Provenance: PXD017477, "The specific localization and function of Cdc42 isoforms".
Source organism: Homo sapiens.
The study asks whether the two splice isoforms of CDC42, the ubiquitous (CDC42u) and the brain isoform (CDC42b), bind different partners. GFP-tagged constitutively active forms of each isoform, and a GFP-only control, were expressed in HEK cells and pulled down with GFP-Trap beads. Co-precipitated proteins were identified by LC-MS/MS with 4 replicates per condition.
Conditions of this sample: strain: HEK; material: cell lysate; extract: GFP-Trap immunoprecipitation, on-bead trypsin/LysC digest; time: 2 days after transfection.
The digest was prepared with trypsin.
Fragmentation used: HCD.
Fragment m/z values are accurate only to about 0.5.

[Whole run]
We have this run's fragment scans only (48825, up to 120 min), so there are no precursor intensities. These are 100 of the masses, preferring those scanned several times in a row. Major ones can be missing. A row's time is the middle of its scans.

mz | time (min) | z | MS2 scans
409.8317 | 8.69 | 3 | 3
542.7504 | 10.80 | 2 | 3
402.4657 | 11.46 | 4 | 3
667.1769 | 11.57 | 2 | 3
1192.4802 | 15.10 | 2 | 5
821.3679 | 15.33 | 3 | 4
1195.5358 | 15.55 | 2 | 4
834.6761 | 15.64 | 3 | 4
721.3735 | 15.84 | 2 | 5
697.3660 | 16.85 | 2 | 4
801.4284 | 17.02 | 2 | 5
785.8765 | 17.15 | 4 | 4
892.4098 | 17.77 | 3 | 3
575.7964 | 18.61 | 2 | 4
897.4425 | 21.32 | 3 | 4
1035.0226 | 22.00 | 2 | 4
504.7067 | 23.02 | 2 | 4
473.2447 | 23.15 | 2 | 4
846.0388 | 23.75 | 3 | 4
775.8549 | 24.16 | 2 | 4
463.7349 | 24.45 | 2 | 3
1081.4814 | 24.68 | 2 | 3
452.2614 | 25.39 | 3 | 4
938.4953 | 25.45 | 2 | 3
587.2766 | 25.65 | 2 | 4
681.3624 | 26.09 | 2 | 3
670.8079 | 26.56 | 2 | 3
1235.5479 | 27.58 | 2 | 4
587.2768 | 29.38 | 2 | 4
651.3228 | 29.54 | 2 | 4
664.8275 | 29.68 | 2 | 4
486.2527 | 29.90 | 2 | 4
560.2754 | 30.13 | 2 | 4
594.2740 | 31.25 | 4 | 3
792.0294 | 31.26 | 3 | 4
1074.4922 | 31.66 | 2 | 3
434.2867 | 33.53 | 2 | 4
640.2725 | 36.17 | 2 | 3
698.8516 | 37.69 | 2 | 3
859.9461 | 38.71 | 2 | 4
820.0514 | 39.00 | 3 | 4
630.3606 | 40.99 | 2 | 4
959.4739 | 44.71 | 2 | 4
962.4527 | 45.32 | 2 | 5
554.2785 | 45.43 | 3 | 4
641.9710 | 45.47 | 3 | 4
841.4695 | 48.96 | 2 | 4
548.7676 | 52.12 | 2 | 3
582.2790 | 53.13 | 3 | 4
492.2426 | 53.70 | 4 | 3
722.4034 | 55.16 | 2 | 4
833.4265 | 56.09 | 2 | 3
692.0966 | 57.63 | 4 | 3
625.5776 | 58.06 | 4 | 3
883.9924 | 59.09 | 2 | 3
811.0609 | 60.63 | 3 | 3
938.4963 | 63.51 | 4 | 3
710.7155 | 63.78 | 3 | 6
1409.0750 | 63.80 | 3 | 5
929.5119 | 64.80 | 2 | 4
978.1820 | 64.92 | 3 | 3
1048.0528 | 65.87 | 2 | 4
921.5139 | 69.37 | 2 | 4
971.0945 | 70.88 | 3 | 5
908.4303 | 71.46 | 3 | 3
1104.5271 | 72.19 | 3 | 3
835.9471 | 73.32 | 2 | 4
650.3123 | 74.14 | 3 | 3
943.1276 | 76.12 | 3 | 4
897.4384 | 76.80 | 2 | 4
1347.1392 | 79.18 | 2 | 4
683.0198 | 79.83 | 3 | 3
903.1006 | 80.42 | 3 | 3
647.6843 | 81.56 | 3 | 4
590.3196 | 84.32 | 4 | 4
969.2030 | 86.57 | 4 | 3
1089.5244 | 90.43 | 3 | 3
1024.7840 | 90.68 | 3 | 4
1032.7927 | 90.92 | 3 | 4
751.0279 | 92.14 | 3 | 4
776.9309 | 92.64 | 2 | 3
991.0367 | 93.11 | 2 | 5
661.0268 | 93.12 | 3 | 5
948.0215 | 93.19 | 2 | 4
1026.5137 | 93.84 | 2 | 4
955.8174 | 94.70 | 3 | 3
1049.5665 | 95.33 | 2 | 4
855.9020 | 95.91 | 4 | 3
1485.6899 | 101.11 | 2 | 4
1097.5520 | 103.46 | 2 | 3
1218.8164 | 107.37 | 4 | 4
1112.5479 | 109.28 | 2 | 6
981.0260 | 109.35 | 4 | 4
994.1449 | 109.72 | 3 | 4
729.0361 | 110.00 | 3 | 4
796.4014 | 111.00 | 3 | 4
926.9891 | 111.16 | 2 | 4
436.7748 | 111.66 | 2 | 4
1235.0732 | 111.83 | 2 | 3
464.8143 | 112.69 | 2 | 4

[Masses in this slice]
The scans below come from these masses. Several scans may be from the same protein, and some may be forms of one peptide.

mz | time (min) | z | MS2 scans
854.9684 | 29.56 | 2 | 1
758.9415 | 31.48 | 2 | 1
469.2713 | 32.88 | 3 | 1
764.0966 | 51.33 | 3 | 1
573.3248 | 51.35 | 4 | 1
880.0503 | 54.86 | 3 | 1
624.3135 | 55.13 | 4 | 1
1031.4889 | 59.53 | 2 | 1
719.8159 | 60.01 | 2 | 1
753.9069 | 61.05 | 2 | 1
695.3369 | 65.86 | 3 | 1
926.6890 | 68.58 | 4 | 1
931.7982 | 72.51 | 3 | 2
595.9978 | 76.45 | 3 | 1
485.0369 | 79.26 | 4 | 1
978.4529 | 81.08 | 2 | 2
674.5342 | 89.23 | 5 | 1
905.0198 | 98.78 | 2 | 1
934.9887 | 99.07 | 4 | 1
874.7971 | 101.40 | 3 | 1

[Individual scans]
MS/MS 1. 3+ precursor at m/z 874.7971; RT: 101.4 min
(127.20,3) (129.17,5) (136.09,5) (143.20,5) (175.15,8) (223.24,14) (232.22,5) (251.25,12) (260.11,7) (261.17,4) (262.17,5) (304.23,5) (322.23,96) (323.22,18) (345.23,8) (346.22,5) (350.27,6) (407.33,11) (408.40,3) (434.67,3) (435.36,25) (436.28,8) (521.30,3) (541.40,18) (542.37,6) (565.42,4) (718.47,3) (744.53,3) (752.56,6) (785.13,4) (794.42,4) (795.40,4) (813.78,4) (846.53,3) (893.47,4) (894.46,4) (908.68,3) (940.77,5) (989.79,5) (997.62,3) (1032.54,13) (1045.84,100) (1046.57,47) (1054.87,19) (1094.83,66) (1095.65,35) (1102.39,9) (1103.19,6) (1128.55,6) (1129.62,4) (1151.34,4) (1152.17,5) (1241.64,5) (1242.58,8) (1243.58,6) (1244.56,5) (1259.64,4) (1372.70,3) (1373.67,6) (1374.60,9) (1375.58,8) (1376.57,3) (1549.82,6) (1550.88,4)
Best hit: IAHIPLYFVNAQFPRFS(+79.97)PVLGR [55%]; or IAHIPLY(+79.97)FVNAQFPRFSPVLGR [35%]
Source protein: Aladin (AAAS, Q9NRG9)
Labelled peaks for the leading candidate:
(127.20,3) [?] (129.17,5) [?] (136.09,5) [Y immonium] (143.20,5) [?] (175.15,8) [y1] (223.24,14) [?] (232.22,5) [y2] (251.25,12) [?] (260.11,7) [?] (261.17,4) [?] (262.17,5) [?] (304.23,5) [b3-H2O] (322.23,96) [b3] (323.22,18) [?] (345.23,8) [y3] (346.22,5) [?] (350.27,6) [?] (407.33,11) [a4] (408.40,3) [?] (434.67,3) [?] (435.36,25) [b4] (436.28,8) [b4 13C] (521.30,3) [?] (541.40,18) [y5] (542.37,6) [y5 13C] (565.42,4) [?] (718.47,3) [?] (744.53,3) [?] (752.56,6) [?] (785.13,4) [y13(2+)] (794.42,4) [?] (795.40,4) [?] (813.78,4) [?] (846.53,3) [?] (893.47,4) [?] (894.46,4) [?] (908.68,3) [?] (940.77,5) [y16-H3PO4(2+)] (989.79,5) [y16(2+)] (997.62,3) [?] (1032.54,13) [b17-H2O(2+)] (1045.84,100) [y18-H3PO4(2+) or y17(2+)] (1046.57,47) [?] (1054.87,19) [?] (1094.83,66) [y18(2+)] (1095.65,35) [?] (1102.39,9) [y19-H3PO4(2+)] (1103.19,6) [?] (1128.55,6) [?] (1129.62,4) [?] (1151.34,4) [y19(2+)] (1152.17,5) [?] (1241.64,5) [?] (1242.58,8) [?] (1243.58,6) [?] (1244.56,5) [?] (1259.64,4) [?] (1372.70,3) [?] (1373.67,6) [?] (1374.60,9) [?] (1375.58,8) [?] (1376.57,3) [?] (1549.82,6) [?] (1550.88,4) [?]

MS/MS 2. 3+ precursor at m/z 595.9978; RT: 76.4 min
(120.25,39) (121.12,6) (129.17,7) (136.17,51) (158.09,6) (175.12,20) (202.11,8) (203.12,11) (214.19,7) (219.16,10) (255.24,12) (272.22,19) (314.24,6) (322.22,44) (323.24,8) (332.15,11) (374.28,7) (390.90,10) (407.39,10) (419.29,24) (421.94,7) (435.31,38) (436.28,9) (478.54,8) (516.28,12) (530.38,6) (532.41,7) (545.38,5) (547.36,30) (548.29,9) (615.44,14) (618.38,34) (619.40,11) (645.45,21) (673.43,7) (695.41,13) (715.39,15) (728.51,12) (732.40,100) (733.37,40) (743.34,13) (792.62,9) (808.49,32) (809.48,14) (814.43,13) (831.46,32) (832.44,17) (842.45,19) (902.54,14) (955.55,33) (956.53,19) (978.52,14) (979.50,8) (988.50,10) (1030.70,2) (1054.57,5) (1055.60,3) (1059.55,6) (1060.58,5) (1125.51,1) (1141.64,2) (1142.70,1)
Best hit: IAHIPLYFVNAQFPR [99%]
Source protein: Aladin (AAAS, Q9NRG9)
Labelled peaks:
(120.25,39) [F immonium] (121.12,6) [?] (129.17,7) [?] (136.17,51) [Y immonium] (158.09,6) [y1-NH3] (175.12,20) [y1] (202.11,8) [?] (203.12,11) [?] (214.19,7) [?] (219.16,10) [?] (255.24,12) [y2-NH3] (272.22,19) [y2] (314.24,6) [?] (322.22,44) [b3] (323.24,8) [?] (332.15,11) [?] (374.28,7) [?] (390.90,10) [?] (407.39,10) [a4 or y7-H2O(2+)] (419.29,24) [y3] (421.94,7) [?] (435.31,38) [b4] (436.28,9) [b4 13C] (478.54,8) [b8(2+)] (516.28,12) [?] (530.38,6) [y4-NH3] (532.41,7) [b5] (545.38,5) [?] (547.36,30) [y4] (548.29,9) [y4 13C] (615.44,14) [?] (618.38,34) [y5] (619.40,11) [y5 13C] (645.45,21) [b6] (673.43,7) [?] (695.41,13) [?] (715.39,15) [y6-NH3] (728.51,12) [?] (732.40,100) [y6] (733.37,40) [y6 13C] (743.34,13) [?] (792.62,9) [?] (808.49,32) [b7] (809.48,14) [b7 13C] (814.43,13) [y7-NH3] (831.46,32) [y7] (832.44,17) [y7 13C] (842.45,19) [?] (902.54,14) [?] (955.55,33) [b8] (956.53,19) [b8 13C] (978.52,14) [y8] (979.50,8) [y8 13C] (988.50,10) [?] (1030.70,2) [?] (1054.57,5) [b9] (1055.60,3) [b9 13C] (1059.55,6) [?] (1060.58,5) [?] (1125.51,1) [?] (1141.64,2) [y9] (1142.70,1) [y9 13C]

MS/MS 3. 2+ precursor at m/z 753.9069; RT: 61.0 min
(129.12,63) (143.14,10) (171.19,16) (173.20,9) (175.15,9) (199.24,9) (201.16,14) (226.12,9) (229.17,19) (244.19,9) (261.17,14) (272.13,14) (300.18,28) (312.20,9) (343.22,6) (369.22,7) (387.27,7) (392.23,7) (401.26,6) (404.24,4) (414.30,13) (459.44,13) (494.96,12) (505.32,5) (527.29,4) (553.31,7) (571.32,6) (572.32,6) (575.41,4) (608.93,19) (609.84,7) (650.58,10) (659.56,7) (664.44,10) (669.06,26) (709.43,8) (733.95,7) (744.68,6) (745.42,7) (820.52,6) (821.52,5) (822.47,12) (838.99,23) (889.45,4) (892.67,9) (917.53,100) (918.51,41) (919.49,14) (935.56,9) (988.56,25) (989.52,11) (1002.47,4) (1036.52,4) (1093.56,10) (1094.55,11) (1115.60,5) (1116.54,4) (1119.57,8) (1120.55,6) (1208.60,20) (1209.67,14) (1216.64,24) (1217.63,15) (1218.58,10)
Best hit: GLKDGTILCTLMNK [90%]
Source protein: Calponin-2 (CNN2, Q99439)
Labelled peaks:
(129.12,63) [y1-H2O] (143.14,10) [a2] (171.19,16) [b2] (173.20,9) [?] (175.15,9) [?] (199.24,9) [?] (201.16,14) [?] (226.12,9) [?] (229.17,19) [?] (244.19,9) [y2-NH3] (261.17,14) [y2] (272.13,14) [?] (300.18,28) [?] (312.20,9) [?] (343.22,6) [b7(2+)] (369.22,7) [?] (387.27,7) [?] (392.23,7) [y3] (401.26,6) [?] (404.24,4) [?] (414.30,13) [b4] (459.44,13) [y8-H2O(2+)] (494.96,12) [?] (505.32,5) [y4] (527.29,4) [?] (553.31,7) [?] (571.32,6) [?] (572.32,6) [b6] (575.41,4) [?] (608.93,19) [?] (609.84,7) [?] (650.58,10) [?] (659.56,7) [?] (664.44,10) [?] (669.06,26) [y12(2+)] (709.43,8) [y6] (733.95,7) [?] (744.68,6) [?] (745.42,7) [?] (820.52,6) [?] (821.52,5) [?] (822.47,12) [y7] (838.99,23) [?] (889.45,4) [?] (892.67,9) [?] (917.53,100) [y8-H2O] (918.51,41) [y8-H2O 13C] (919.49,14) [?] (935.56,9) [y8] (988.56,25) [?] (989.52,11) [?] (1002.47,4) [b10] (1036.52,4) [y9] (1093.56,10) [y10] (1094.55,11) [?] (1115.60,5) [b11] (1116.54,4) [b11 13C] (1119.57,8) [?] (1120.55,6) [?] (1208.60,20) [y11] (1209.67,14) [y11 13C] (1216.64,24) [?] (1217.63,15) [?] (1218.58,10) [?]

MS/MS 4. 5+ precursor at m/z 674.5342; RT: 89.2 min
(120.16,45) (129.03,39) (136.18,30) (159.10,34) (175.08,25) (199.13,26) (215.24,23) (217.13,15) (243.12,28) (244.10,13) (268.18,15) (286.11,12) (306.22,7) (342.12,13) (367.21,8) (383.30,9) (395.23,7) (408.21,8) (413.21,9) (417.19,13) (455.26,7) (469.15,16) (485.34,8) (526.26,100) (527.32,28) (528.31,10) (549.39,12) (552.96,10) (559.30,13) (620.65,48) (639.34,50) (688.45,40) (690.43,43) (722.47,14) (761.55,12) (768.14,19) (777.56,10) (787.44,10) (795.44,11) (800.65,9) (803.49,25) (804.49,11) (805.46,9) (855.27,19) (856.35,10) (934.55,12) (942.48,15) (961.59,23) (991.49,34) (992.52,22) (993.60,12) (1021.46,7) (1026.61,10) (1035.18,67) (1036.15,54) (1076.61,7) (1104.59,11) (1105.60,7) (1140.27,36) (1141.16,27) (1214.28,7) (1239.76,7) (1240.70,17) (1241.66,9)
Best hit: KIYKDQMEYMLQNHVFPLFSSELGYMR picked at isotope +1 [98%]
Source protein: Importin-7 (IPO7, O95373)
Labelled peaks:
(120.16,45) [F immonium] (129.03,39) [?] (136.18,30) [Y immonium] (159.10,34) [?] (175.08,25) [y1] (199.13,26) [?] (215.24,23) [?] (217.13,15) [?] (243.12,28) [?] (244.10,13) [?] (268.18,15) [?] (286.11,12) [?] (306.22,7) [y2] (342.12,13) [?] (367.21,8) [?] (383.30,9) [?] (395.23,7) [?] (408.21,8) [?] (413.21,9) [?] (417.19,13) [?] (455.26,7) [?] (469.15,16) [y3] (485.34,8) [?] (526.26,100) [y4] (527.32,28) [y4 13C] (528.31,10) [?] (549.39,12) [?] (552.96,10) [?] (559.30,13) [?] (620.65,48) [?] (639.34,50) [y5] (688.45,40) [?] (690.43,43) [b16(3+)] (722.47,14) [b11(2+)] (761.55,12) [?] (768.14,19) [y6] (777.56,10) [?] (787.44,10) [?] (795.44,11) [?] (800.65,9) [?] (803.49,25) [?] (804.49,11) [?] (805.46,9) [?] (855.27,19) [y7] (856.35,10) [y7 13C] (934.55,12) [?] (942.48,15) [y8] (961.59,23) [b15(2+)] (991.49,34) [?] (992.52,22) [?] (993.60,12) [?] (1021.46,7) [b25(3+)] (1026.61,10) [?] (1035.18,67) [b16(2+)] (1036.15,54) [?] (1076.61,7) [?] (1104.59,11) [?] (1105.60,7) [?] (1140.27,36) [b18(2+)] (1141.16,27) [?] (1214.28,7) [?] (1239.76,7) [?] (1240.70,17) [?] (1241.66,9) [?]

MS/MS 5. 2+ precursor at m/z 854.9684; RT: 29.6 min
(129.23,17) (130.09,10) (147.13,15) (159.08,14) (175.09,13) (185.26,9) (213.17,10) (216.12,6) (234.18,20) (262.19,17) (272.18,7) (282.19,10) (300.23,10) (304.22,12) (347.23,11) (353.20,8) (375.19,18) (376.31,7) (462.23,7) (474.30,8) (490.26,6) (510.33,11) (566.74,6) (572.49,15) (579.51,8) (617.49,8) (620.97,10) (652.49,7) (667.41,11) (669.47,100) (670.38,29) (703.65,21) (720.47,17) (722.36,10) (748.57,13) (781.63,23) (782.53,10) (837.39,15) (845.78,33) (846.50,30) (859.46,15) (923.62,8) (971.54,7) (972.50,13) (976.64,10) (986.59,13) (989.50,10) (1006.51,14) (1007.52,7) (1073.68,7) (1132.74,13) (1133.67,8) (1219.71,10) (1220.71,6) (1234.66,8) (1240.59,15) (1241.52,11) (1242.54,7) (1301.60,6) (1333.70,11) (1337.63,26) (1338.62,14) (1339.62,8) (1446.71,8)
Best hit: STDWSGVKKPIYLSK [99%]
Source protein: Serine/threonine-protein kinase ATR (ATR, Q13535)
Labelled peaks:
(129.23,17) [y1-H2O] (130.09,10) [?] (147.13,15) [y1] (159.08,14) [W immonium] (175.09,13) [?] (185.26,9) [?] (213.17,10) [?] (216.12,6) [y2-H2O] (234.18,20) [y2] (262.19,17) [?] (272.18,7) [?] (282.19,10) [?] (300.23,10) [?] (304.22,12) [b3] (347.23,11) [y3] (353.20,8) [?] (375.19,18) [?] (376.31,7) [?] (462.23,7) [a4] (474.30,8) [?] (490.26,6) [b4] (510.33,11) [y4] (566.74,6) [y10(2+)] (572.49,15) [?] (579.51,8) [?] (617.49,8) [?] (620.97,10) [?] (652.49,7) [?] (667.41,11) [?] (669.47,100) [?] (670.38,29) [?] (703.65,21) [y12(2+)] (720.47,17) [y6] (722.36,10) [?] (748.57,13) [?] (781.63,23) [?] (782.53,10) [?] (837.39,15) [?] (845.78,33) [p-H2O(2+)] (846.50,30) [?] (859.46,15) [?] (923.62,8) [?] (971.54,7) [b9-H2O] (972.50,13) [b9-NH3] (976.64,10) [y8] (986.59,13) [?] (989.50,10) [b9] (1006.51,14) [?] (1007.52,7) [?] (1073.68,7) [?] (1132.74,13) [y10] (1133.67,8) [y10 13C] (1219.71,10) [y11] (1220.71,6) [y11 13C] (1234.66,8) [?] (1240.59,15) [?] (1241.52,11) [?] (1242.54,7) [?] (1301.60,6) [?] (1333.70,11) [?] (1337.63,26) [?] (1338.62,14) [?] (1339.62,8) [?] (1446.71,8) [?]

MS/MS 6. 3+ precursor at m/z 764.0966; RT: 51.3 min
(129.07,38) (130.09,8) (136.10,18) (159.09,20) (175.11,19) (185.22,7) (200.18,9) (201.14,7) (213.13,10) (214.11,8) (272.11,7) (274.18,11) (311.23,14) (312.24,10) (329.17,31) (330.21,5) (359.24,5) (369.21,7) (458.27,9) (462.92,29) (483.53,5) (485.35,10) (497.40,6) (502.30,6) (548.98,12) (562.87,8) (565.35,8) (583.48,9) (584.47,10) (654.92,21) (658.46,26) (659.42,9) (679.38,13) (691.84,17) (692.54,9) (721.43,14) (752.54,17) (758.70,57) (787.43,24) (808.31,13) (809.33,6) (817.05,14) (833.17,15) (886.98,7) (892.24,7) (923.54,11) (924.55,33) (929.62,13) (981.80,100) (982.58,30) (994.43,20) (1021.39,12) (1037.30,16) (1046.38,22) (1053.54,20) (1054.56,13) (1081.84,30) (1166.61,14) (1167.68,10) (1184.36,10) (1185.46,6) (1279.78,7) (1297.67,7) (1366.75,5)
Best hit: KAEPSLKEQILEHESLGLLR [99%]
Source protein: Serine/threonine-protein kinase ATR (ATR, Q13535)
Labelled peaks:
(129.07,38) [?] (130.09,8) [?] (136.10,18) [?] (159.09,20) [?] (175.11,19) [y1] (185.22,7) [?] (200.18,9) [b2] (201.14,7) [?] (213.13,10) [?] (214.11,8) [?] (272.11,7) [?] (274.18,11) [?] (311.23,14) [b3-H2O] (312.24,10) [?] (329.17,31) [b3] (330.21,5) [?] (359.24,5) [?] (369.21,7) [?] (458.27,9) [y4] (462.92,29) [y8(2+)] (483.53,5) [?] (485.35,10) [?] (497.40,6) [?] (502.30,6) [?] (548.98,12) [?] (562.87,8) [b10(2+)] (565.35,8) [?] (583.48,9) [?] (584.47,10) [?] (654.92,21) [y17(3+)] (658.46,26) [y6] (659.42,9) [y6 13C] (679.38,13) [?] (691.84,17) [?] (692.54,9) [?] (721.43,14) [y19(3+)] (752.54,17) [b13(2+)] (758.70,57) [?] (787.43,24) [y7] (808.31,13) [?] (809.33,6) [?] (817.05,14) [b14(2+)] (833.17,15) [y14(2+)] (886.98,7) [?] (892.24,7) [?] (923.54,11) [?] (924.55,33) [y8] (929.62,13) [?] (981.80,100) [y17(2+)] (982.58,30) [?] (994.43,20) [b9-NH3] (1021.39,12) [?] (1037.30,16) [y18-H2O(2+)] (1046.38,22) [y18(2+)] (1053.54,20) [y9] (1054.56,13) [y9 13C] (1081.84,30) [y19(2+)] (1166.61,14) [y10] (1167.68,10) [y10 13C] (1184.36,10) [?] (1185.46,6) [?] (1279.78,7) [y11] (1297.67,7) [?] (1366.75,5) [b12]

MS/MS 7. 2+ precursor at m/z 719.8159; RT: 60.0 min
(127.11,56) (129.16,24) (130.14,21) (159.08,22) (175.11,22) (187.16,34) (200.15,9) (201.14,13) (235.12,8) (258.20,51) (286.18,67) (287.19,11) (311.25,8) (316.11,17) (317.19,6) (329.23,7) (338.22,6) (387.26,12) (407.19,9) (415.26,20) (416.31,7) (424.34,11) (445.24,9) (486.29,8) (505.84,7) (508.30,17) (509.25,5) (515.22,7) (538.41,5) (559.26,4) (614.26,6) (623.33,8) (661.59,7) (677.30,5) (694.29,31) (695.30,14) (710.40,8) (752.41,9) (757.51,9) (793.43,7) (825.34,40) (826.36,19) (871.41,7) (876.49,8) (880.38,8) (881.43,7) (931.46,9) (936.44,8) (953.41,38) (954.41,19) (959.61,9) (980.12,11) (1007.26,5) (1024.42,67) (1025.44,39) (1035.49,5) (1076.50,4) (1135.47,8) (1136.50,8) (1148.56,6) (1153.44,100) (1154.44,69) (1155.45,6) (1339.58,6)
Best hit: VWEAQMWTCER [90%]
Source protein: Aladin (AAAS, Q9NRG9)
Labelled peaks:
(127.11,56) [?] (129.16,24) [?] (130.14,21) [?] (159.08,22) [W immonium] (175.11,22) [y1] (187.16,34) [?] (200.15,9) [?] (201.14,13) [?] (235.12,8) [?] (258.20,51) [a2] (286.18,67) [b2] (287.19,11) [?] (311.25,8) [?] (316.11,17) [?] (317.19,6) [?] (329.23,7) [?] (338.22,6) [?] (387.26,12) [a3] (407.19,9) [y3] (415.26,20) [b3] (416.31,7) [b3 13C] (424.34,11) [?] (445.24,9) [?] (486.29,8) [b4] (505.84,7) [?] (508.30,17) [y4] (509.25,5) [y4 13C] (515.22,7) [?] (538.41,5) [?] (559.26,4) [?] (614.26,6) [b5] (623.33,8) [?] (661.59,7) [?] (677.30,5) [y5-NH3] (694.29,31) [y5] (695.30,14) [y5 13C] (710.40,8) [?] (752.41,9) [?] (757.51,9) [?] (793.43,7) [?] (825.34,40) [y6] (826.36,19) [y6 13C] (871.41,7) [?] (876.49,8) [?] (880.38,8) [?] (881.43,7) [?] (931.46,9) [b7] (936.44,8) [y7-NH3] (953.41,38) [y7] (954.41,19) [y7 13C] (959.61,9) [?] (980.12,11) [?] (1007.26,5) [?] (1024.42,67) [y8] (1025.44,39) [y8 13C] (1035.49,5) [?] (1076.50,4) [?] (1135.47,8) [b9] (1136.50,8) [?] (1148.56,6) [?] (1153.44,100) [y9] (1154.44,69) [y9 13C] (1155.45,6) [?] (1339.58,6) [y10]

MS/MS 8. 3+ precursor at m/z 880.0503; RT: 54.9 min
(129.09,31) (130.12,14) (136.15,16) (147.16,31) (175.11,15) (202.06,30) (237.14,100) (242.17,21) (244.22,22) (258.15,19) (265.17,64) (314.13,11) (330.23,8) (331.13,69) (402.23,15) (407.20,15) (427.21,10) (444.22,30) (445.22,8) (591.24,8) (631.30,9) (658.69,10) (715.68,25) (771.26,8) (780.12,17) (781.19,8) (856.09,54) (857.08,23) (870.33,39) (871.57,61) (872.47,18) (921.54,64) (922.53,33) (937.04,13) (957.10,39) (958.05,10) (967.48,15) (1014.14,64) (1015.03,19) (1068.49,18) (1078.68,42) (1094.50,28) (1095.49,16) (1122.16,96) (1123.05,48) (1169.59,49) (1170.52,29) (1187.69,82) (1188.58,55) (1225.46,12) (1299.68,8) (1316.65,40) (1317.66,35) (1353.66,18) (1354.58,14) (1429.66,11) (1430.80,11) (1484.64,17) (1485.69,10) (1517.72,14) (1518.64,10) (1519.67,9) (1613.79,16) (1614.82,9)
Best hit: TYMSENAMGSTMVEEQFAGGDRAR [90%]
Source protein: GPI-anchor transamidase component GPAA1 (GPAA1, O43292)
Labelled peaks:
(129.09,31) [?] (130.12,14) [?] (136.15,16) [Y immonium] (147.16,31) [?] (175.11,15) [y1] (202.06,30) [?] (237.14,100) [a2] (242.17,21) [b4(2+)] (244.22,22) [?] (258.15,19) [?] (265.17,64) [b2] (314.13,11) [?] (330.23,8) [?] (331.13,69) [?] (402.23,15) [y3] (407.20,15) [?] (427.21,10) [?] (444.22,30) [?] (445.22,8) [?] (591.24,8) [?] (631.30,9) [y6] (658.69,10) [?] (715.68,25) [?] (771.26,8) [?] (780.12,17) [?] (781.19,8) [?] (856.09,54) [y16(2+)] (857.08,23) [?] (870.33,39) [?] (871.57,61) [?] (872.47,18) [?] (921.54,64) [y17(2+)] (922.53,33) [?] (937.04,13) [?] (957.10,39) [y18(2+)] (958.05,10) [?] (967.48,15) [b9-H2O] (1014.14,64) [y19(2+)] (1015.03,19) [?] (1068.49,18) [?] (1078.68,42) [y20(2+)] (1094.50,28) [?] (1095.49,16) [?] (1122.16,96) [y21(2+)] (1123.05,48) [?] (1169.59,49) [?] (1170.52,29) [?] (1187.69,82) [y22(2+)] (1188.58,55) [?] (1225.46,12) [?] (1299.68,8) [?] (1316.65,40) [?] (1317.66,35) [?] (1353.66,18) [?] (1354.58,14) [?] (1429.66,11) [?] (1430.80,11) [?] (1484.64,17) [?] (1485.69,10) [?] (1517.72,14) [?] (1518.64,10) [?] (1519.67,9) [?] (1613.79,16) [?] (1614.82,9) [?]

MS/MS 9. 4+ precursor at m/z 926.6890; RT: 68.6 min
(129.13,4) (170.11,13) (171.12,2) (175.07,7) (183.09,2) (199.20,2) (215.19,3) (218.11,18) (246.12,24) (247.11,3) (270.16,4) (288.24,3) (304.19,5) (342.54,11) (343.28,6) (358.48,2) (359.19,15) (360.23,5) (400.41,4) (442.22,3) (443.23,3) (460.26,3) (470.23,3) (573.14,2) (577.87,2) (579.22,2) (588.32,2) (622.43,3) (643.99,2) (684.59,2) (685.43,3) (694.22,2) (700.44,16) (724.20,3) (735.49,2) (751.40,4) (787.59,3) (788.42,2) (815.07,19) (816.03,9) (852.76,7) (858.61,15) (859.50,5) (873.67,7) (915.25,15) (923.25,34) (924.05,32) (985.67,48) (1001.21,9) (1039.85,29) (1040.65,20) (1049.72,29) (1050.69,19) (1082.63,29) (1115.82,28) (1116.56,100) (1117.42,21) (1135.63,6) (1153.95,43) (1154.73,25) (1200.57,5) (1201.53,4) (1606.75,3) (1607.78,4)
Best hit: NMITQYWPDRETAPGDISPYTIPEEDRHCIR [90%]
Source protein: Importin-7 (IPO7, O95373)
Labelled peaks:
(129.13,4) [?] (170.11,13) [?] (171.12,2) [?] (175.07,7) [y1] (183.09,2) [?] (199.20,2) [?] (215.19,3) [?] (218.11,18) [a2] (246.12,24) [b2] (247.11,3) [?] (270.16,4) [y2-H2O] (288.24,3) [y2] (304.19,5) [?] (342.54,11) [?] (343.28,6) [?] (358.48,2) [?] (359.19,15) [b3] (360.23,5) [b3 13C] (400.41,4) [y6(2+)] (442.22,3) [b4-H2O] (443.23,3) [b4-NH3] (460.26,3) [b4] (470.23,3) [?] (573.14,2) [?] (577.87,2) [?] (579.22,2) [?] (588.32,2) [b5] (622.43,3) [?] (643.99,2) [?] (684.59,2) [?] (685.43,3) [?] (694.22,2) [?] (700.44,16) [y18(3+)] (724.20,3) [?] (735.49,2) [?] (751.40,4) [b6] (787.59,3) [?] (788.42,2) [?] (815.07,19) [y13(2+)] (816.03,9) [?] (852.76,7) [?] (858.61,15) [y14(2+)] (859.50,5) [?] (873.67,7) [?] (915.25,15) [y15(2+)] (923.25,34) [y24(3+)] (924.05,32) [?] (985.67,48) [?] (1001.21,9) [y17(2+)] (1039.85,29) [y26(3+)] (1040.65,20) [?] (1049.72,29) [y18(2+)] (1050.69,19) [?] (1082.63,29) [y27(3+)] (1115.82,28) [y28(3+)] (1116.56,100) [?] (1117.42,21) [?] (1135.63,6) [y20(2+)] (1153.95,43) [y29(3+)] (1154.73,25) [?] (1200.57,5) [?] (1201.53,4) [?] (1606.75,3) [b13] (1607.78,4) [b13 13C]

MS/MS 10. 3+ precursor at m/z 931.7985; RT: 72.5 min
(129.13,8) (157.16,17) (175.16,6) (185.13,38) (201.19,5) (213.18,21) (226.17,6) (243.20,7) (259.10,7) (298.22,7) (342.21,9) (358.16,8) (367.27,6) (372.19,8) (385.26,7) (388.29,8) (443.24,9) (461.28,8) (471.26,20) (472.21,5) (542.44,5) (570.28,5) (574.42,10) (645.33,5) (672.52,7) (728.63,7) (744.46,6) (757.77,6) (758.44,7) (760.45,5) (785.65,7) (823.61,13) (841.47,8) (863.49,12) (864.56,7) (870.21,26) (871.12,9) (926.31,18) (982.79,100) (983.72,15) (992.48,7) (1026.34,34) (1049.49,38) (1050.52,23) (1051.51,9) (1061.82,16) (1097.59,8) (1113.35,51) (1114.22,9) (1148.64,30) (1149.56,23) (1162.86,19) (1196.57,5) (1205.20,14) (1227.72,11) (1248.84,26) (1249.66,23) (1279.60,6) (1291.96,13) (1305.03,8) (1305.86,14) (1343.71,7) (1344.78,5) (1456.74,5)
Best hit: ALLSLNKRPDYNEMVGECWLQSAR [90%]
Source protein: Serine/threonine-protein kinase ATR (ATR, Q13535)
Labelled peaks:
(129.13,8) [?] (157.16,17) [a2 or y1-H2O] (175.16,6) [y1] (185.13,38) [b2] (201.19,5) [?] (213.18,21) [?] (226.17,6) [?] (243.20,7) [?] (259.10,7) [?] (298.22,7) [b3] (342.21,9) [?] (358.16,8) [?] (367.27,6) [b4-H2O] (372.19,8) [?] (385.26,7) [b4] (388.29,8) [?] (443.24,9) [y4-H2O] (461.28,8) [y4] (471.26,20) [?] (472.21,5) [?] (542.44,5) [?] (570.28,5) [?] (574.42,10) [y5] (645.33,5) [?] (672.52,7) [?] (728.63,7) [?] (744.46,6) [?] (757.77,6) [?] (758.44,7) [?] (760.45,5) [y6] (785.65,7) [?] (823.61,13) [b14(2+)] (841.47,8) [?] (863.49,12) [y7] (864.56,7) [y7 13C] (870.21,26) [?] (871.12,9) [?] (926.31,18) [?] (982.79,100) [?] (983.72,15) [?] (992.48,7) [y8] (1026.34,34) [?] (1049.49,38) [y9] (1050.52,23) [y9 13C] (1051.51,9) [?] (1061.82,16) [?] (1097.59,8) [?] (1113.35,51) [?] (1114.22,9) [?] (1148.64,30) [y10] (1149.56,23) [y10 13C] (1162.86,19) [?] (1196.57,5) [?] (1205.20,14) [y20(2+)] (1227.72,11) [?] (1248.84,26) [y21(2+)] (1249.66,23) [?] (1279.60,6) [y11] (1291.96,13) [?] (1305.03,8) [?] (1305.86,14) [?] (1343.71,7) [?] (1344.78,5) [?] (1456.74,5) [?]

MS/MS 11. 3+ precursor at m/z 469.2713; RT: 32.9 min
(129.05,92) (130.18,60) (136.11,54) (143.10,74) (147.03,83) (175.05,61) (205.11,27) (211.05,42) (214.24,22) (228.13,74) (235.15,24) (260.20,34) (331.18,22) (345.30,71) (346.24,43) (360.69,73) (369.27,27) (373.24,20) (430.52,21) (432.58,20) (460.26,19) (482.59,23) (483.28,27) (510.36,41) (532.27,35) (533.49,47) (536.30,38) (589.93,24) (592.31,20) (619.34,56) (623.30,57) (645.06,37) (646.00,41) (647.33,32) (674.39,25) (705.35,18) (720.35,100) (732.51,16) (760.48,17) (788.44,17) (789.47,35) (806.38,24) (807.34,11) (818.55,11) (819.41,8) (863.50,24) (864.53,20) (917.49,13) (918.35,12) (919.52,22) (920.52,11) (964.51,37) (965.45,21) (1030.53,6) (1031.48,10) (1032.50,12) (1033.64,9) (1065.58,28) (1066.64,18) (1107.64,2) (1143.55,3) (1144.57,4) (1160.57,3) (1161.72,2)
Best hit: VQLTTCIHHIIK [90%]
Source protein: Importin-7 (IPO7, O95373)
Labelled peaks:
(129.05,92) [y1-H2O] (130.18,60) [?] (136.11,54) [?] (143.10,74) [?] (147.03,83) [y1] (175.05,61) [?] (205.11,27) [?] (211.05,42) [b2-NH3] (214.24,22) [?] (228.13,74) [b2] (235.15,24) [?] (260.20,34) [y2] (331.18,22) [?] (345.30,71) [b9(3+)] (346.24,43) [?] (360.69,73) [?] (369.27,27) [?] (373.24,20) [y3] (430.52,21) [?] (432.58,20) [y7(2+)] (460.26,19) [?] (482.59,23) [y8(2+)] (483.28,27) [?] (510.36,41) [y4] (532.27,35) [?] (533.49,47) [y9(2+)] (536.30,38) [?] (589.93,24) [y10(2+)] (592.31,20) [?] (619.34,56) [?] (623.30,57) [?] (645.06,37) [?] (646.00,41) [?] (647.33,32) [y5] (674.39,25) [?] (705.35,18) [?] (720.35,100) [?] (732.51,16) [?] (760.48,17) [y6] (788.44,17) [?] (789.47,35) [?] (806.38,24) [?] (807.34,11) [?] (818.55,11) [?] (819.41,8) [?] (863.50,24) [y7] (864.53,20) [?] (917.49,13) [?] (918.35,12) [?] (919.52,22) [?] (920.52,11) [?] (964.51,37) [y8] (965.45,21) [y8 13C] (1030.53,6) [?] (1031.48,10) [?] (1032.50,12) [?] (1033.64,9) [?] (1065.58,28) [y9] (1066.64,18) [y9 13C] (1107.64,2) [?] (1143.55,3) [?] (1144.57,4) [?] (1160.57,3) [y10-H2O] (1161.72,2) [y10-H2O 13C]

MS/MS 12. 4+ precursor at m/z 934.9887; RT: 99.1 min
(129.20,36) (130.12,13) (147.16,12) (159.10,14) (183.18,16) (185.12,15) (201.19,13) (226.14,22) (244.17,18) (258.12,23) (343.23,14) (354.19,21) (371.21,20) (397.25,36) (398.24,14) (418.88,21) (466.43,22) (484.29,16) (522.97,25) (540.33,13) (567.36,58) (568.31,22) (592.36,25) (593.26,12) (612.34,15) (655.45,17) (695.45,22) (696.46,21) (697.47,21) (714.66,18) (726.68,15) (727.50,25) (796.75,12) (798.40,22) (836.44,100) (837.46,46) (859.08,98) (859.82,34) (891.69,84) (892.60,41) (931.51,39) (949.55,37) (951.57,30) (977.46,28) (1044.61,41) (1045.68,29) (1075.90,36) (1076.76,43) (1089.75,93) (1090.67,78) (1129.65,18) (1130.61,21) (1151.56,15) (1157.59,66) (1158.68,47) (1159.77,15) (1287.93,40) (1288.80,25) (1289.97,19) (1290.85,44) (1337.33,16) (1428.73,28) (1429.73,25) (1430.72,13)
Best hit: TRNSPVFELLPCGIIQGEPGAQPQLITFHPSFNK picked at isotope +1 [90%]
Source protein: Aladin (AAAS, Q9NRG9)
Labelled peaks:
(129.20,36) [y1-H2O] (130.12,13) [?] (147.16,12) [y1] (159.10,14) [?] (183.18,16) [?] (185.12,15) [?] (201.19,13) [?] (226.14,22) [?] (244.17,18) [y2-NH3] (258.12,23) [b2] (343.23,14) [?] (354.19,21) [b3-H2O] (371.21,20) [?] (397.25,36) [?] (398.24,14) [?] (418.88,21) [?] (466.43,22) [b8(2+)] (484.29,16) [?] (522.97,25) [b9(2+)] (540.33,13) [?] (567.36,58) [?] (568.31,22) [?] (592.36,25) [y5] (593.26,12) [y5 13C] (612.34,15) [?] (655.45,17) [b6] (695.45,22) [?] (696.46,21) [?] (697.47,21) [?] (714.66,18) [?] (726.68,15) [?] (727.50,25) [?] (796.75,12) [?] (798.40,22) [?] (836.44,100) [?] (837.46,46) [?] (859.08,98) [?] (859.82,34) [?] (891.69,84) [y16(2+)] (892.60,41) [?] (931.51,39) [b8] (949.55,37) [?] (951.57,30) [?] (977.46,28) [y8] (1044.61,41) [b9] (1045.68,29) [b9 13C] (1075.90,36) [?] (1076.76,43) [?] (1089.75,93) [?] (1090.67,78) [?] (1129.65,18) [a10] (1130.61,21) [?] (1151.56,15) [?] (1157.59,66) [b10] (1158.68,47) [b10 13C] (1159.77,15) [?] (1287.93,40) [?] (1288.80,25) [?] (1289.97,19) [?] (1290.85,44) [?] (1337.33,16) [?] (1428.73,28) [y12] (1429.73,25) [y12 13C] (1430.72,13) [?]

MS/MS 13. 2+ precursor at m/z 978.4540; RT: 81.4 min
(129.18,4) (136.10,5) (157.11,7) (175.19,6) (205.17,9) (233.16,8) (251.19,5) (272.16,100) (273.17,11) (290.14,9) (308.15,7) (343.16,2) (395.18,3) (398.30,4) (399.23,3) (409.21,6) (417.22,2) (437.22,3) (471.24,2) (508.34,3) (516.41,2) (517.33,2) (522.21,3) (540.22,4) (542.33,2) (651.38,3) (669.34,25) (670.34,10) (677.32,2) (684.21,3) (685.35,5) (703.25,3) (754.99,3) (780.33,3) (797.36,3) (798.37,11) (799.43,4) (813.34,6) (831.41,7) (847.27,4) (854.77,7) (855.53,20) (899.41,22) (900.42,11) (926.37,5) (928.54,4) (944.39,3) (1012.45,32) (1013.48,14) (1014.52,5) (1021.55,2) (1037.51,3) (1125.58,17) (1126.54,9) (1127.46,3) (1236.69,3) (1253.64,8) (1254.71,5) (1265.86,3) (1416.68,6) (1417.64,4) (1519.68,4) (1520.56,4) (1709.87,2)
Best hit: TMGFCYQILTEPNADPR [90%]
Source protein: Importin-7 (IPO7, O95373)
Labelled peaks:
(129.18,4) [?] (136.10,5) [Y immonium] (157.11,7) [y1-H2O] (175.19,6) [y1] (205.17,9) [a2] (233.16,8) [b2] (251.19,5) [?] (272.16,100) [y2] (273.17,11) [?] (290.14,9) [b3] (308.15,7) [?] (343.16,2) [?] (395.18,3) [?] (398.30,4) [?] (399.23,3) [?] (409.21,6) [a4] (417.22,2) [?] (437.22,3) [b4] (471.24,2) [?] (508.34,3) [?] (516.41,2) [?] (517.33,2) [?] (522.21,3) [b5-H2O] (540.22,4) [b5] (542.33,2) [?] (651.38,3) [y6-H2O] (669.34,25) [y6] (670.34,10) [y6 13C] (677.32,2) [?] (684.21,3) [?] (685.35,5) [b6-H2O] (703.25,3) [b6] (754.99,3) [?] (780.33,3) [y7-H2O] (797.36,3) [?] (798.37,11) [y7] (799.43,4) [y7 13C] (813.34,6) [b7-H2O] (831.41,7) [b7] (847.27,4) [?] (854.77,7) [?] (855.53,20) [?] (899.41,22) [y8] (900.42,11) [y8 13C] (926.37,5) [b8-H2O] (928.54,4) [?] (944.39,3) [b8] (1012.45,32) [y9] (1013.48,14) [y9 13C] (1014.52,5) [?] (1021.55,2) [?] (1037.51,3) [?] (1125.58,17) [y10] (1126.54,9) [y10 13C] (1127.46,3) [?] (1236.69,3) [y11-NH3] (1253.64,8) [y11] (1254.71,5) [y11 13C] (1265.86,3) [?] (1416.68,6) [y12] (1417.64,4) [y12 13C] (1519.68,4) [y13] (1520.56,4) [y13 13C] (1709.87,2) [?]

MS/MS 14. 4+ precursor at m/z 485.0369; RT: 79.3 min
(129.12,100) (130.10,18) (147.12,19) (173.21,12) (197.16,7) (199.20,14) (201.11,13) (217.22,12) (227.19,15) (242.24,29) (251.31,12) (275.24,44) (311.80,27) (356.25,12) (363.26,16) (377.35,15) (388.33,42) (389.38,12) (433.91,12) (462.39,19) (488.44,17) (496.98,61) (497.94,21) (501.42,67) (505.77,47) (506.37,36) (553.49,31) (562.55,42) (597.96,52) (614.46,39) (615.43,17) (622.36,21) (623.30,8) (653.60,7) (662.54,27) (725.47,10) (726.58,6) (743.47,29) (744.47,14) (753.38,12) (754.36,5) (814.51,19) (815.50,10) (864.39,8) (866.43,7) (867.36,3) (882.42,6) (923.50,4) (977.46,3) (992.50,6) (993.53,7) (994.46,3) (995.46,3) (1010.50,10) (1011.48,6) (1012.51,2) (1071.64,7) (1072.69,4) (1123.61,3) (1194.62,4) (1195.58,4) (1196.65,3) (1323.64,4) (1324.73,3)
Best hit: KDGALHMIGSLAEILLKK [99%]
Source protein: Importin-7 (IPO7, O95373)
Labelled peaks:
(129.12,100) [y1-H2O] (130.10,18) [?] (147.12,19) [y1] (173.21,12) [?] (197.16,7) [?] (199.20,14) [?] (201.11,13) [?] (217.22,12) [?] (227.19,15) [b2-NH3] (242.24,29) [?] (251.31,12) [y4(2+)] (275.24,44) [y2] (311.80,27) [b6(2+)] (356.25,12) [?] (363.26,16) [?] (377.35,15) [b7(2+)] (388.33,42) [y3] (389.38,12) [y3 13C] (433.91,12) [b8(2+)] (462.39,19) [b9(2+)] (488.44,17) [?] (496.98,61) [b10-H2O(2+)] (497.94,21) [?] (501.42,67) [y4] (505.77,47) [b10(2+)] (506.37,36) [?] (553.49,31) [b11-H2O(2+)] (562.55,42) [b11(2+)] (597.96,52) [b12(2+)] (614.46,39) [y5] (615.43,17) [y5 13C] (622.36,21) [b6] (623.30,8) [b6 13C] (653.60,7) [?] (662.54,27) [b13(2+)] (725.47,10) [y6-H2O] (726.58,6) [?] (743.47,29) [y6] (744.47,14) [y6 13C] (753.38,12) [b7] (754.36,5) [b7 13C] (814.51,19) [y7] (815.50,10) [y7 13C] (864.39,8) [?] (866.43,7) [b8] (867.36,3) [b8 13C] (882.42,6) [?] (923.50,4) [b9] (977.46,3) [?] (992.50,6) [b10-H2O] (993.53,7) [b10-NH3] (994.46,3) [b10-NH3 13C] (995.46,3) [?] (1010.50,10) [b10] (1011.48,6) [b10 13C] (1012.51,2) [?] (1071.64,7) [y10] (1072.69,4) [y10 13C] (1123.61,3) [b11] (1194.62,4) [b12] (1195.58,4) [?] (1196.65,3) [?] (1323.64,4) [b13] (1324.73,3) [b13 13C]

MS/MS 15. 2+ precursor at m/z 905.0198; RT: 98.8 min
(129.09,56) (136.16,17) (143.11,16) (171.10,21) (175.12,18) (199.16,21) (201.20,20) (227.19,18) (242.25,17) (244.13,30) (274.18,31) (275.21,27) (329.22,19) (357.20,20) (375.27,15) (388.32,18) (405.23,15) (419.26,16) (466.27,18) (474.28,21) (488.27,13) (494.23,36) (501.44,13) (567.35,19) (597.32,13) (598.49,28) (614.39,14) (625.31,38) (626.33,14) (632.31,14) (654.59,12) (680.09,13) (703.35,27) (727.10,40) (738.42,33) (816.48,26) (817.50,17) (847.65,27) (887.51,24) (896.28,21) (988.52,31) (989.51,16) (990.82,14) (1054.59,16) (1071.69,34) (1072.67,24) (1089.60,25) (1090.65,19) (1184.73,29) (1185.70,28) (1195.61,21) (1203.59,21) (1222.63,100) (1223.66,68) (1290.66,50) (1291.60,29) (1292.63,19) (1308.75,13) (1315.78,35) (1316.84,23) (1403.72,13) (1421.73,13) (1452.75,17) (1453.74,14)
Relative to scan 14, this peptide measures about 128.09 Da lighter. Shared peaks include scan 14's y2, y3, y4, y5 and y10. Shifted by that mass, divided by the ion's charge: scan 14's b6 to 494.23 (b5 here), b7 to 625.31 (b6 here), b8 to 738.42 (b7 here), b13 to 1195.61 (b12 here), b13(2+) to 598.49 (b12(2+) here).
Best hit: DGALHMIGSLAEILLKK [99%]
Source protein: Importin-7 (IPO7, O95373)
Labelled peaks:
(129.09,56) [y1-H2O] (136.16,17) [?] (143.11,16) [?] (171.10,21) [?] (175.12,18) [?] (199.16,21) [?] (201.20,20) [?] (227.19,18) [?] (242.25,17) [?] (244.13,30) [b3] (274.18,31) [?] (275.21,27) [y2] (329.22,19) [a4] (357.20,20) [b4] (375.27,15) [?] (388.32,18) [y3] (405.23,15) [?] (419.26,16) [?] (466.27,18) [a5] (474.28,21) [?] (488.27,13) [?] (494.23,36) [b5] (501.44,13) [y4] (567.35,19) [?] (597.32,13) [a6] (598.49,28) [b12(2+)] (614.39,14) [y5] (625.31,38) [b6] (626.33,14) [b6 13C] (632.31,14) [?] (654.59,12) [?] (680.09,13) [?] (703.35,27) [?] (727.10,40) [y13(2+)] (738.42,33) [b7] (816.48,26) [?] (817.50,17) [?] (847.65,27) [y16(2+)] (887.51,24) [?] (896.28,21) [p-H2O(2+)] (988.52,31) [?] (989.51,16) [?] (990.82,14) [?] (1054.59,16) [?] (1071.69,34) [y10] (1072.67,24) [y10 13C] (1089.60,25) [?] (1090.65,19) [?] (1184.73,29) [y11] (1185.70,28) [?] (1195.61,21) [b12] (1203.59,21) [?] (1222.63,100) [?] (1223.66,68) [?] (1290.66,50) [b13-H2O] (1291.60,29) [b13-H2O 13C] (1292.63,19) [?] (1308.75,13) [b13] (1315.78,35) [y12] (1316.84,23) [y12 13C] (1403.72,13) [b14-H2O] (1421.73,13) [b14] (1452.75,17) [y13] (1453.74,14) [y13 13C]

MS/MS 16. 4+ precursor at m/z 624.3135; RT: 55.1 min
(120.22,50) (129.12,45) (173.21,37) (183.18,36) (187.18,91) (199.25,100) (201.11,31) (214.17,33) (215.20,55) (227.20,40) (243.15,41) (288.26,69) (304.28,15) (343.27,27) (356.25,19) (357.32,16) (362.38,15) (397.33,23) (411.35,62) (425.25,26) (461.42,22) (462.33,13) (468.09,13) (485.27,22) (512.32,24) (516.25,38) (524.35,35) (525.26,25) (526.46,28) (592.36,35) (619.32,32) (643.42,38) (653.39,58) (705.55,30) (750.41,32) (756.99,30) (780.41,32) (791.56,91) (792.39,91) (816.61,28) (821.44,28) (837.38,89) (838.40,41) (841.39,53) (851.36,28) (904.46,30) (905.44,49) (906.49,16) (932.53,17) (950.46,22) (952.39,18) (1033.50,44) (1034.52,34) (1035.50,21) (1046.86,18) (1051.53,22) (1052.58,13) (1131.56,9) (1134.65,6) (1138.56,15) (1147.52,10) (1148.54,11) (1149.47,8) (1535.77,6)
Best hit: LLELCNKPVDGSSSTLSMSTHFK [90%]
Source protein: Serine/threonine-protein kinase ATR (ATR, Q13535)
Labelled peaks:
(120.22,50) [F immonium] (129.12,45) [y1-H2O] (173.21,37) [?] (183.18,36) [?] (187.18,91) [?] (199.25,100) [a2] (201.11,31) [?] (214.17,33) [?] (215.20,55) [?] (227.20,40) [b2] (243.15,41) [?] (288.26,69) [?] (304.28,15) [?] (343.27,27) [?] (356.25,19) [b3] (357.32,16) [?] (362.38,15) [?] (397.33,23) [?] (411.35,62) [?] (425.25,26) [?] (461.42,22) [?] (462.33,13) [?] (468.09,13) [?] (485.27,22) [?] (512.32,24) [?] (516.25,38) [?] (524.35,35) [?] (525.26,25) [?] (526.46,28) [y9(2+)] (592.36,35) [?] (619.32,32) [y5] (643.42,38) [?] (653.39,58) [?] (705.55,30) [?] (750.41,32) [y6] (756.99,30) [y21(3+)] (780.41,32) [?] (791.56,91) [?] (792.39,91) [y15(2+)] (816.61,28) [?] (821.44,28) [?] (837.38,89) [y7] (838.40,41) [y7 13C] (841.39,53) [y16(2+)] (851.36,28) [?] (904.46,30) [?] (905.44,49) [y17(2+)] (906.49,16) [?] (932.53,17) [y8-H2O] (950.46,22) [y8] (952.39,18) [?] (1033.50,44) [?] (1034.52,34) [?] (1035.50,21) [?] (1046.86,18) [?] (1051.53,22) [y9] (1052.58,13) [y9 13C] (1131.56,9) [?] (1134.65,6) [y21(2+)] (1138.56,15) [y10] (1147.52,10) [?] (1148.54,11) [?] (1149.47,8) [?] (1535.77,6) [?]

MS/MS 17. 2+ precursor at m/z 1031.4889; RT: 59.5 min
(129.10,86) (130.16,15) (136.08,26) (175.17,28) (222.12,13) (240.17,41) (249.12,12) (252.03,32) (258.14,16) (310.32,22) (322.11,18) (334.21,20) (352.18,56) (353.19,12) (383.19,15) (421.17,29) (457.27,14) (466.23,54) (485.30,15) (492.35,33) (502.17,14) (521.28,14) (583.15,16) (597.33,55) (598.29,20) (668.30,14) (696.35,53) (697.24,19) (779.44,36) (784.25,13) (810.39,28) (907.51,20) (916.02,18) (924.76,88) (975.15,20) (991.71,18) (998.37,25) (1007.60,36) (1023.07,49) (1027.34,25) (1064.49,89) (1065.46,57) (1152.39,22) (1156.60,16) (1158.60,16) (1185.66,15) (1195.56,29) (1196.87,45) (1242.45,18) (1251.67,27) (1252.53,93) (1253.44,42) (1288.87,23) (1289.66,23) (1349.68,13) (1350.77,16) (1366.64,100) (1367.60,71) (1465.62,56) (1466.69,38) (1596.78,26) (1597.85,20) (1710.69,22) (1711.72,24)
Best hit: LTHNMVNGMGPMGTEGLFR [99%]
Source protein: Serine/threonine-protein kinase ATR (ATR, Q13535)
Labelled peaks:
(129.10,86) [?] (130.16,15) [?] (136.08,26) [?] (175.17,28) [y1] (222.12,13) [?] (240.17,41) [?] (249.12,12) [?] (252.03,32) [?] (258.14,16) [?] (310.32,22) [?] (322.11,18) [y2] (334.21,20) [b3-H2O] (352.18,56) [b3] (353.19,12) [b3 13C] (383.19,15) [?] (421.17,29) [?] (457.27,14) [?] (466.23,54) [b4] (485.30,15) [?] (492.35,33) [y4] (502.17,14) [?] (521.28,14) [?] (583.15,16) [?] (597.33,55) [b5] (598.29,20) [?] (668.30,14) [a6] (696.35,53) [b6] (697.24,19) [b6 13C] (779.44,36) [y7] (784.25,13) [?] (810.39,28) [b7] (907.51,20) [?] (916.02,18) [?] (924.76,88) [y17(2+)] (975.15,20) [y18(2+)] (991.71,18) [?] (998.37,25) [b9] (1007.60,36) [y9] (1023.07,49) [?] (1027.34,25) [?] (1064.49,89) [y10] (1065.46,57) [y10 13C] (1152.39,22) [b11] (1156.60,16) [?] (1158.60,16) [?] (1185.66,15) [?] (1195.56,29) [y11] (1196.87,45) [?] (1242.45,18) [?] (1251.67,27) [?] (1252.53,93) [y12] (1253.44,42) [y12 13C] (1288.87,23) [?] (1289.66,23) [?] (1349.68,13) [y13-NH3] (1350.77,16) [?] (1366.64,100) [y13] (1367.60,71) [y13 13C] (1465.62,56) [y14] (1466.69,38) [y14 13C] (1596.78,26) [y15] (1597.85,20) [y15 13C] (1710.69,22) [y16] (1711.72,24) [y16 13C]

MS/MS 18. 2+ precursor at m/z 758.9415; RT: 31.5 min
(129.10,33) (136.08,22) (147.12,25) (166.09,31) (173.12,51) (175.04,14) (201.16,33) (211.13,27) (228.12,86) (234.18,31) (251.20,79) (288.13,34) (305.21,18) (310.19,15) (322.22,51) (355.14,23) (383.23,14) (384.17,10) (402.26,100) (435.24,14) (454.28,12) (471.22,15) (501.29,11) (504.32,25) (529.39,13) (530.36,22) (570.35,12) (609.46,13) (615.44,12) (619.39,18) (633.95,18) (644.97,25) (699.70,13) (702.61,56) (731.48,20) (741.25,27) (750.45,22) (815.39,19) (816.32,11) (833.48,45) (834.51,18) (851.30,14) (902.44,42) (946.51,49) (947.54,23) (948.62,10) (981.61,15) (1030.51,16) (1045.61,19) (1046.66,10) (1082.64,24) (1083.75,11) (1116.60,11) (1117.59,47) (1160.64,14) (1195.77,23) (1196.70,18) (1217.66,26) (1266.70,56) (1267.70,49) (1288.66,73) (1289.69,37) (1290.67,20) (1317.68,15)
Best hit: IHALTSLKETLYK [99%]
Source protein: Serine/threonine-protein kinase ATR (ATR, Q13535)
Labelled peaks:
(129.10,33) [y1-H2O] (136.08,22) [Y immonium] (147.12,25) [y1] (166.09,31) [?] (173.12,51) [?] (175.04,14) [?] (201.16,33) [?] (211.13,27) [?] (228.12,86) [?] (234.18,31) [?] (251.20,79) [b2] (288.13,34) [?] (305.21,18) [?] (310.19,15) [y2] (322.22,51) [b3] (355.14,23) [?] (383.23,14) [?] (384.17,10) [?] (402.26,100) [?] (435.24,14) [b4] (454.28,12) [?] (471.22,15) [?] (501.29,11) [?] (504.32,25) [?] (529.39,13) [?] (530.36,22) [?] (570.35,12) [?] (609.46,13) [?] (615.44,12) [?] (619.39,18) [?] (633.95,18) [y11(2+)] (644.97,25) [?] (699.70,13) [?] (702.61,56) [y12(2+)] (731.48,20) [?] (741.25,27) [?] (750.45,22) [?] (815.39,19) [?] (816.32,11) [?] (833.48,45) [?] (834.51,18) [?] (851.30,14) [?] (902.44,42) [?] (946.51,49) [?] (947.54,23) [?] (948.62,10) [?] (981.61,15) [y8] (1030.51,16) [?] (1045.61,19) [?] (1046.66,10) [?] (1082.64,24) [y9] (1083.75,11) [y9 13C] (1116.60,11) [?] (1117.59,47) [?] (1160.64,14) [?] (1195.77,23) [y10] (1196.70,18) [y10 13C] (1217.66,26) [?] (1266.70,56) [y11] (1267.70,49) [y11 13C] (1288.66,73) [?] (1289.69,37) [?] (1290.67,20) [?] (1317.68,15) [?]

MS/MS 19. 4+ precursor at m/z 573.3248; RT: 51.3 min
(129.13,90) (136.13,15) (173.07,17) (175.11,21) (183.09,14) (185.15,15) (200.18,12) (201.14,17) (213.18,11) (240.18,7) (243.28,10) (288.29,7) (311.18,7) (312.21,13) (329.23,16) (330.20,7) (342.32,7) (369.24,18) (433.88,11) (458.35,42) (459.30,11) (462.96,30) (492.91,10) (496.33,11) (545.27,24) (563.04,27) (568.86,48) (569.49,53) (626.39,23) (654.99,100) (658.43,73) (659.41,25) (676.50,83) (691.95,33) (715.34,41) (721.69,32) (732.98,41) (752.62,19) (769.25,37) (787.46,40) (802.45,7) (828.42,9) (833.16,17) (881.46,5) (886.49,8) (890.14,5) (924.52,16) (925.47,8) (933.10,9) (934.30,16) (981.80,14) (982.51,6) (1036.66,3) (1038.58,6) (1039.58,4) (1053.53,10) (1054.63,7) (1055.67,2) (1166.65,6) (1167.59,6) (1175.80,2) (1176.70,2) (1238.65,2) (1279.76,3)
Same neutral mass as scan 6, in a different charge state and at about the same time. Recurring here: that scan's y8(2+), y9, y10, y11, y14(2+), y17(2+), y17(3+) and y19(3+).
Best hit: KAEPSLKEQILEHESLGLLR [99%]
Source protein: Serine/threonine-protein kinase ATR (ATR, Q13535)
Labelled peaks:
(129.13,90) [?] (136.13,15) [?] (173.07,17) [?] (175.11,21) [y1] (183.09,14) [b2-NH3] (185.15,15) [?] (200.18,12) [b2] (201.14,17) [y3(2+)] (213.18,11) [?] (240.18,7) [?] (243.28,10) [?] (288.29,7) [y2] (311.18,7) [b3-H2O] (312.21,13) [b3-NH3] (329.23,16) [b3] (330.20,7) [?] (342.32,7) [?] (369.24,18) [?] (433.88,11) [?] (458.35,42) [y4] (459.30,11) [y4 13C] (462.96,30) [y8(2+)] (492.91,10) [?] (496.33,11) [?] (545.27,24) [b14(3+)] (563.04,27) [b10(2+)] (568.86,48) [p-H2O(4+)] (569.49,53) [?] (626.39,23) [b6] (654.99,100) [y17(3+)] (658.43,73) [y6] (659.41,25) [y6 13C] (676.50,83) [?] (691.95,33) [?] (715.34,41) [?] (721.69,32) [y19(3+)] (732.98,41) [?] (752.62,19) [b13(2+)] (769.25,37) [y13(2+)] (787.46,40) [y7] (802.45,7) [?] (828.42,9) [?] (833.16,17) [y14(2+)] (881.46,5) [?] (886.49,8) [?] (890.14,5) [?] (924.52,16) [y8] (925.47,8) [y8 13C] (933.10,9) [y16(2+)] (934.30,16) [?] (981.80,14) [y17(2+)] (982.51,6) [?] (1036.66,3) [?] (1038.58,6) [?] (1039.58,4) [?] (1053.53,10) [y9] (1054.63,7) [y9 13C] (1055.67,2) [?] (1166.65,6) [y10] (1167.59,6) [?] (1175.80,2) [?] (1176.70,2) [?] (1238.65,2) [?] (1279.76,3) [y11]

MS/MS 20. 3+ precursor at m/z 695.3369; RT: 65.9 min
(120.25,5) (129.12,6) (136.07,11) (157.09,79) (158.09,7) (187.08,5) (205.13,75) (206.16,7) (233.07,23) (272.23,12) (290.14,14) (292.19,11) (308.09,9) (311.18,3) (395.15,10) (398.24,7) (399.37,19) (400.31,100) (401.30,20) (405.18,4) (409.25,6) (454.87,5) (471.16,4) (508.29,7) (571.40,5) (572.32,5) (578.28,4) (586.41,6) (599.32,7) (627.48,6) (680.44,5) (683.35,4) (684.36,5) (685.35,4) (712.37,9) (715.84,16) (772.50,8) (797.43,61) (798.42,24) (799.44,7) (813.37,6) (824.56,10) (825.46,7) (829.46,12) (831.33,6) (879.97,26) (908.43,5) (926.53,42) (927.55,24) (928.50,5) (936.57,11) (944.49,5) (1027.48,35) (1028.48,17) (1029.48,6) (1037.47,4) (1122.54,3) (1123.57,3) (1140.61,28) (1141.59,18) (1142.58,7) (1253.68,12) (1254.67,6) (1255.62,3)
Against scan 13, this peptide measures about 128.10 Da heavier. Shared peaks include that scan's b2, b3, b7 and b8. Moved by the same mass: that scan's y2 to 400.31 (y3 here), y6 to 797.43 (y7 here), y7 to 926.53 (y8 here), y8 to 1027.48 (y9 here), y9 to 1140.61 (y10 here).
Best hit: TMGFCYQILTEPNADPRK [90%]
Source protein: Importin-7 (IPO7, O95373)
Labelled peaks:
(120.25,5) [?] (129.12,6) [y1-H2O] (136.07,11) [Y immonium] (157.09,79) [?] (158.09,7) [?] (187.08,5) [?] (205.13,75) [a2] (206.16,7) [?] (233.07,23) [b2] (272.23,12) [?] (290.14,14) [b3] (292.19,11) [?] (308.09,9) [?] (311.18,3) [?] (395.15,10) [?] (398.24,7) [?] (399.37,19) [y7(2+)] (400.31,100) [y3] (401.30,20) [y3 13C] (405.18,4) [?] (409.25,6) [a4] (454.87,5) [?] (471.16,4) [?] (508.29,7) [?] (571.40,5) [?] (572.32,5) [?] (578.28,4) [?] (586.41,6) [y5] (599.32,7) [?] (627.48,6) [y11(2+)] (680.44,5) [?] (683.35,4) [y6-NH3] (684.36,5) [?] (685.35,4) [?] (712.37,9) [?] (715.84,16) [?] (772.50,8) [?] (797.43,61) [y7] (798.42,24) [y7 13C] (799.44,7) [?] (813.37,6) [b7-H2O] (824.56,10) [y14(2+)] (825.46,7) [?] (829.46,12) [?] (831.33,6) [b7] (879.97,26) [?] (908.43,5) [y8-H2O] (926.53,42) [y8] (927.55,24) [y8 13C] (928.50,5) [?] (936.57,11) [?] (944.49,5) [b8] (1027.48,35) [y9] (1028.48,17) [y9 13C] (1029.48,6) [?] (1037.47,4) [?] (1122.54,3) [?] (1123.57,3) [y10-NH3] (1140.61,28) [y10] (1141.59,18) [y10 13C] (1142.58,7) [?] (1253.68,12) [y11] (1254.67,6) [y11 13C] (1255.62,3) [?]

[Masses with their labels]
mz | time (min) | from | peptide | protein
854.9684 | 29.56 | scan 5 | STDWSGVKKPIYLSK | ATR
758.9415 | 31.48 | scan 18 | IHALTSLKETLYK | ATR
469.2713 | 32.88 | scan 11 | VQLTTCIHHIIK | IPO7
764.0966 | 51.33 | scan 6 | KAEPSLKEQILEHESLGLLR | ATR
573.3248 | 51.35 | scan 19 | KAEPSLKEQILEHESLGLLR | ATR
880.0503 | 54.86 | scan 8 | TYMSENAMGSTMVEEQFAGGDRAR | GPAA1
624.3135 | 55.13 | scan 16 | LLELCNKPVDGSSSTLSMSTHFK | ATR
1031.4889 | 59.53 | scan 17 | LTHNMVNGMGPMGTEGLFR | ATR
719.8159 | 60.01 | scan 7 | VWEAQMWTCER | AAAS
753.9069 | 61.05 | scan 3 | GLKDGTILCTLMNK | CNN2
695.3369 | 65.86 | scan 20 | TMGFCYQILTEPNADPRK | IPO7
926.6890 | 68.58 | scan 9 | NMITQYWPDRETAPGDISPYTIPEEDRHCIR | IPO7
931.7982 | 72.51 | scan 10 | ALLSLNKRPDYNEMVGECWLQSAR | ATR
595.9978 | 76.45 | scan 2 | IAHIPLYFVNAQFPR | AAAS
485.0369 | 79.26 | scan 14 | KDGALHMIGSLAEILLKK | IPO7
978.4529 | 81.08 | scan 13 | TMGFCYQILTEPNADPR | IPO7
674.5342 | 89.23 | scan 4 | KIYKDQMEYMLQNHVFPLFSSELGYMR picked at isotope +1 | IPO7
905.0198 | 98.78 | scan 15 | DGALHMIGSLAEILLKK | IPO7
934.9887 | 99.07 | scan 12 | TRNSPVFELLPCGIIQGEPGAQPQLITFHPSFNK picked at isotope +1 | AAAS
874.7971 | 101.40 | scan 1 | IAHIPLYFVNAQFPRFS(+79.97)PVLGR (site uncertain) | AAAS

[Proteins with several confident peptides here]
- Scans 1, 2, 7 and 12: 4 peptides of Aladin (AAAS, Q9NRG9). These scans cover residues 313-323, 433-466 and 479-500 of its 546 residues.
- Scans 4, 9, 11, 13, 14, 15 and 20: 7 peptides of Importin-7 (IPO7, O95373). These scans cover residues 62-92, 108-119 and 411-473 of its 1038 residues.
- Scans 5, 6, 10, 16, 17, 18 and 19: 6 peptides of Serine/threonine-protein kinase ATR (ATR, Q13535). These scans cover residues 1301-1313, 1468-1482, 1697-1716, 1906-1929, 2222-2244 and 2515-2533 of its 2644 residues.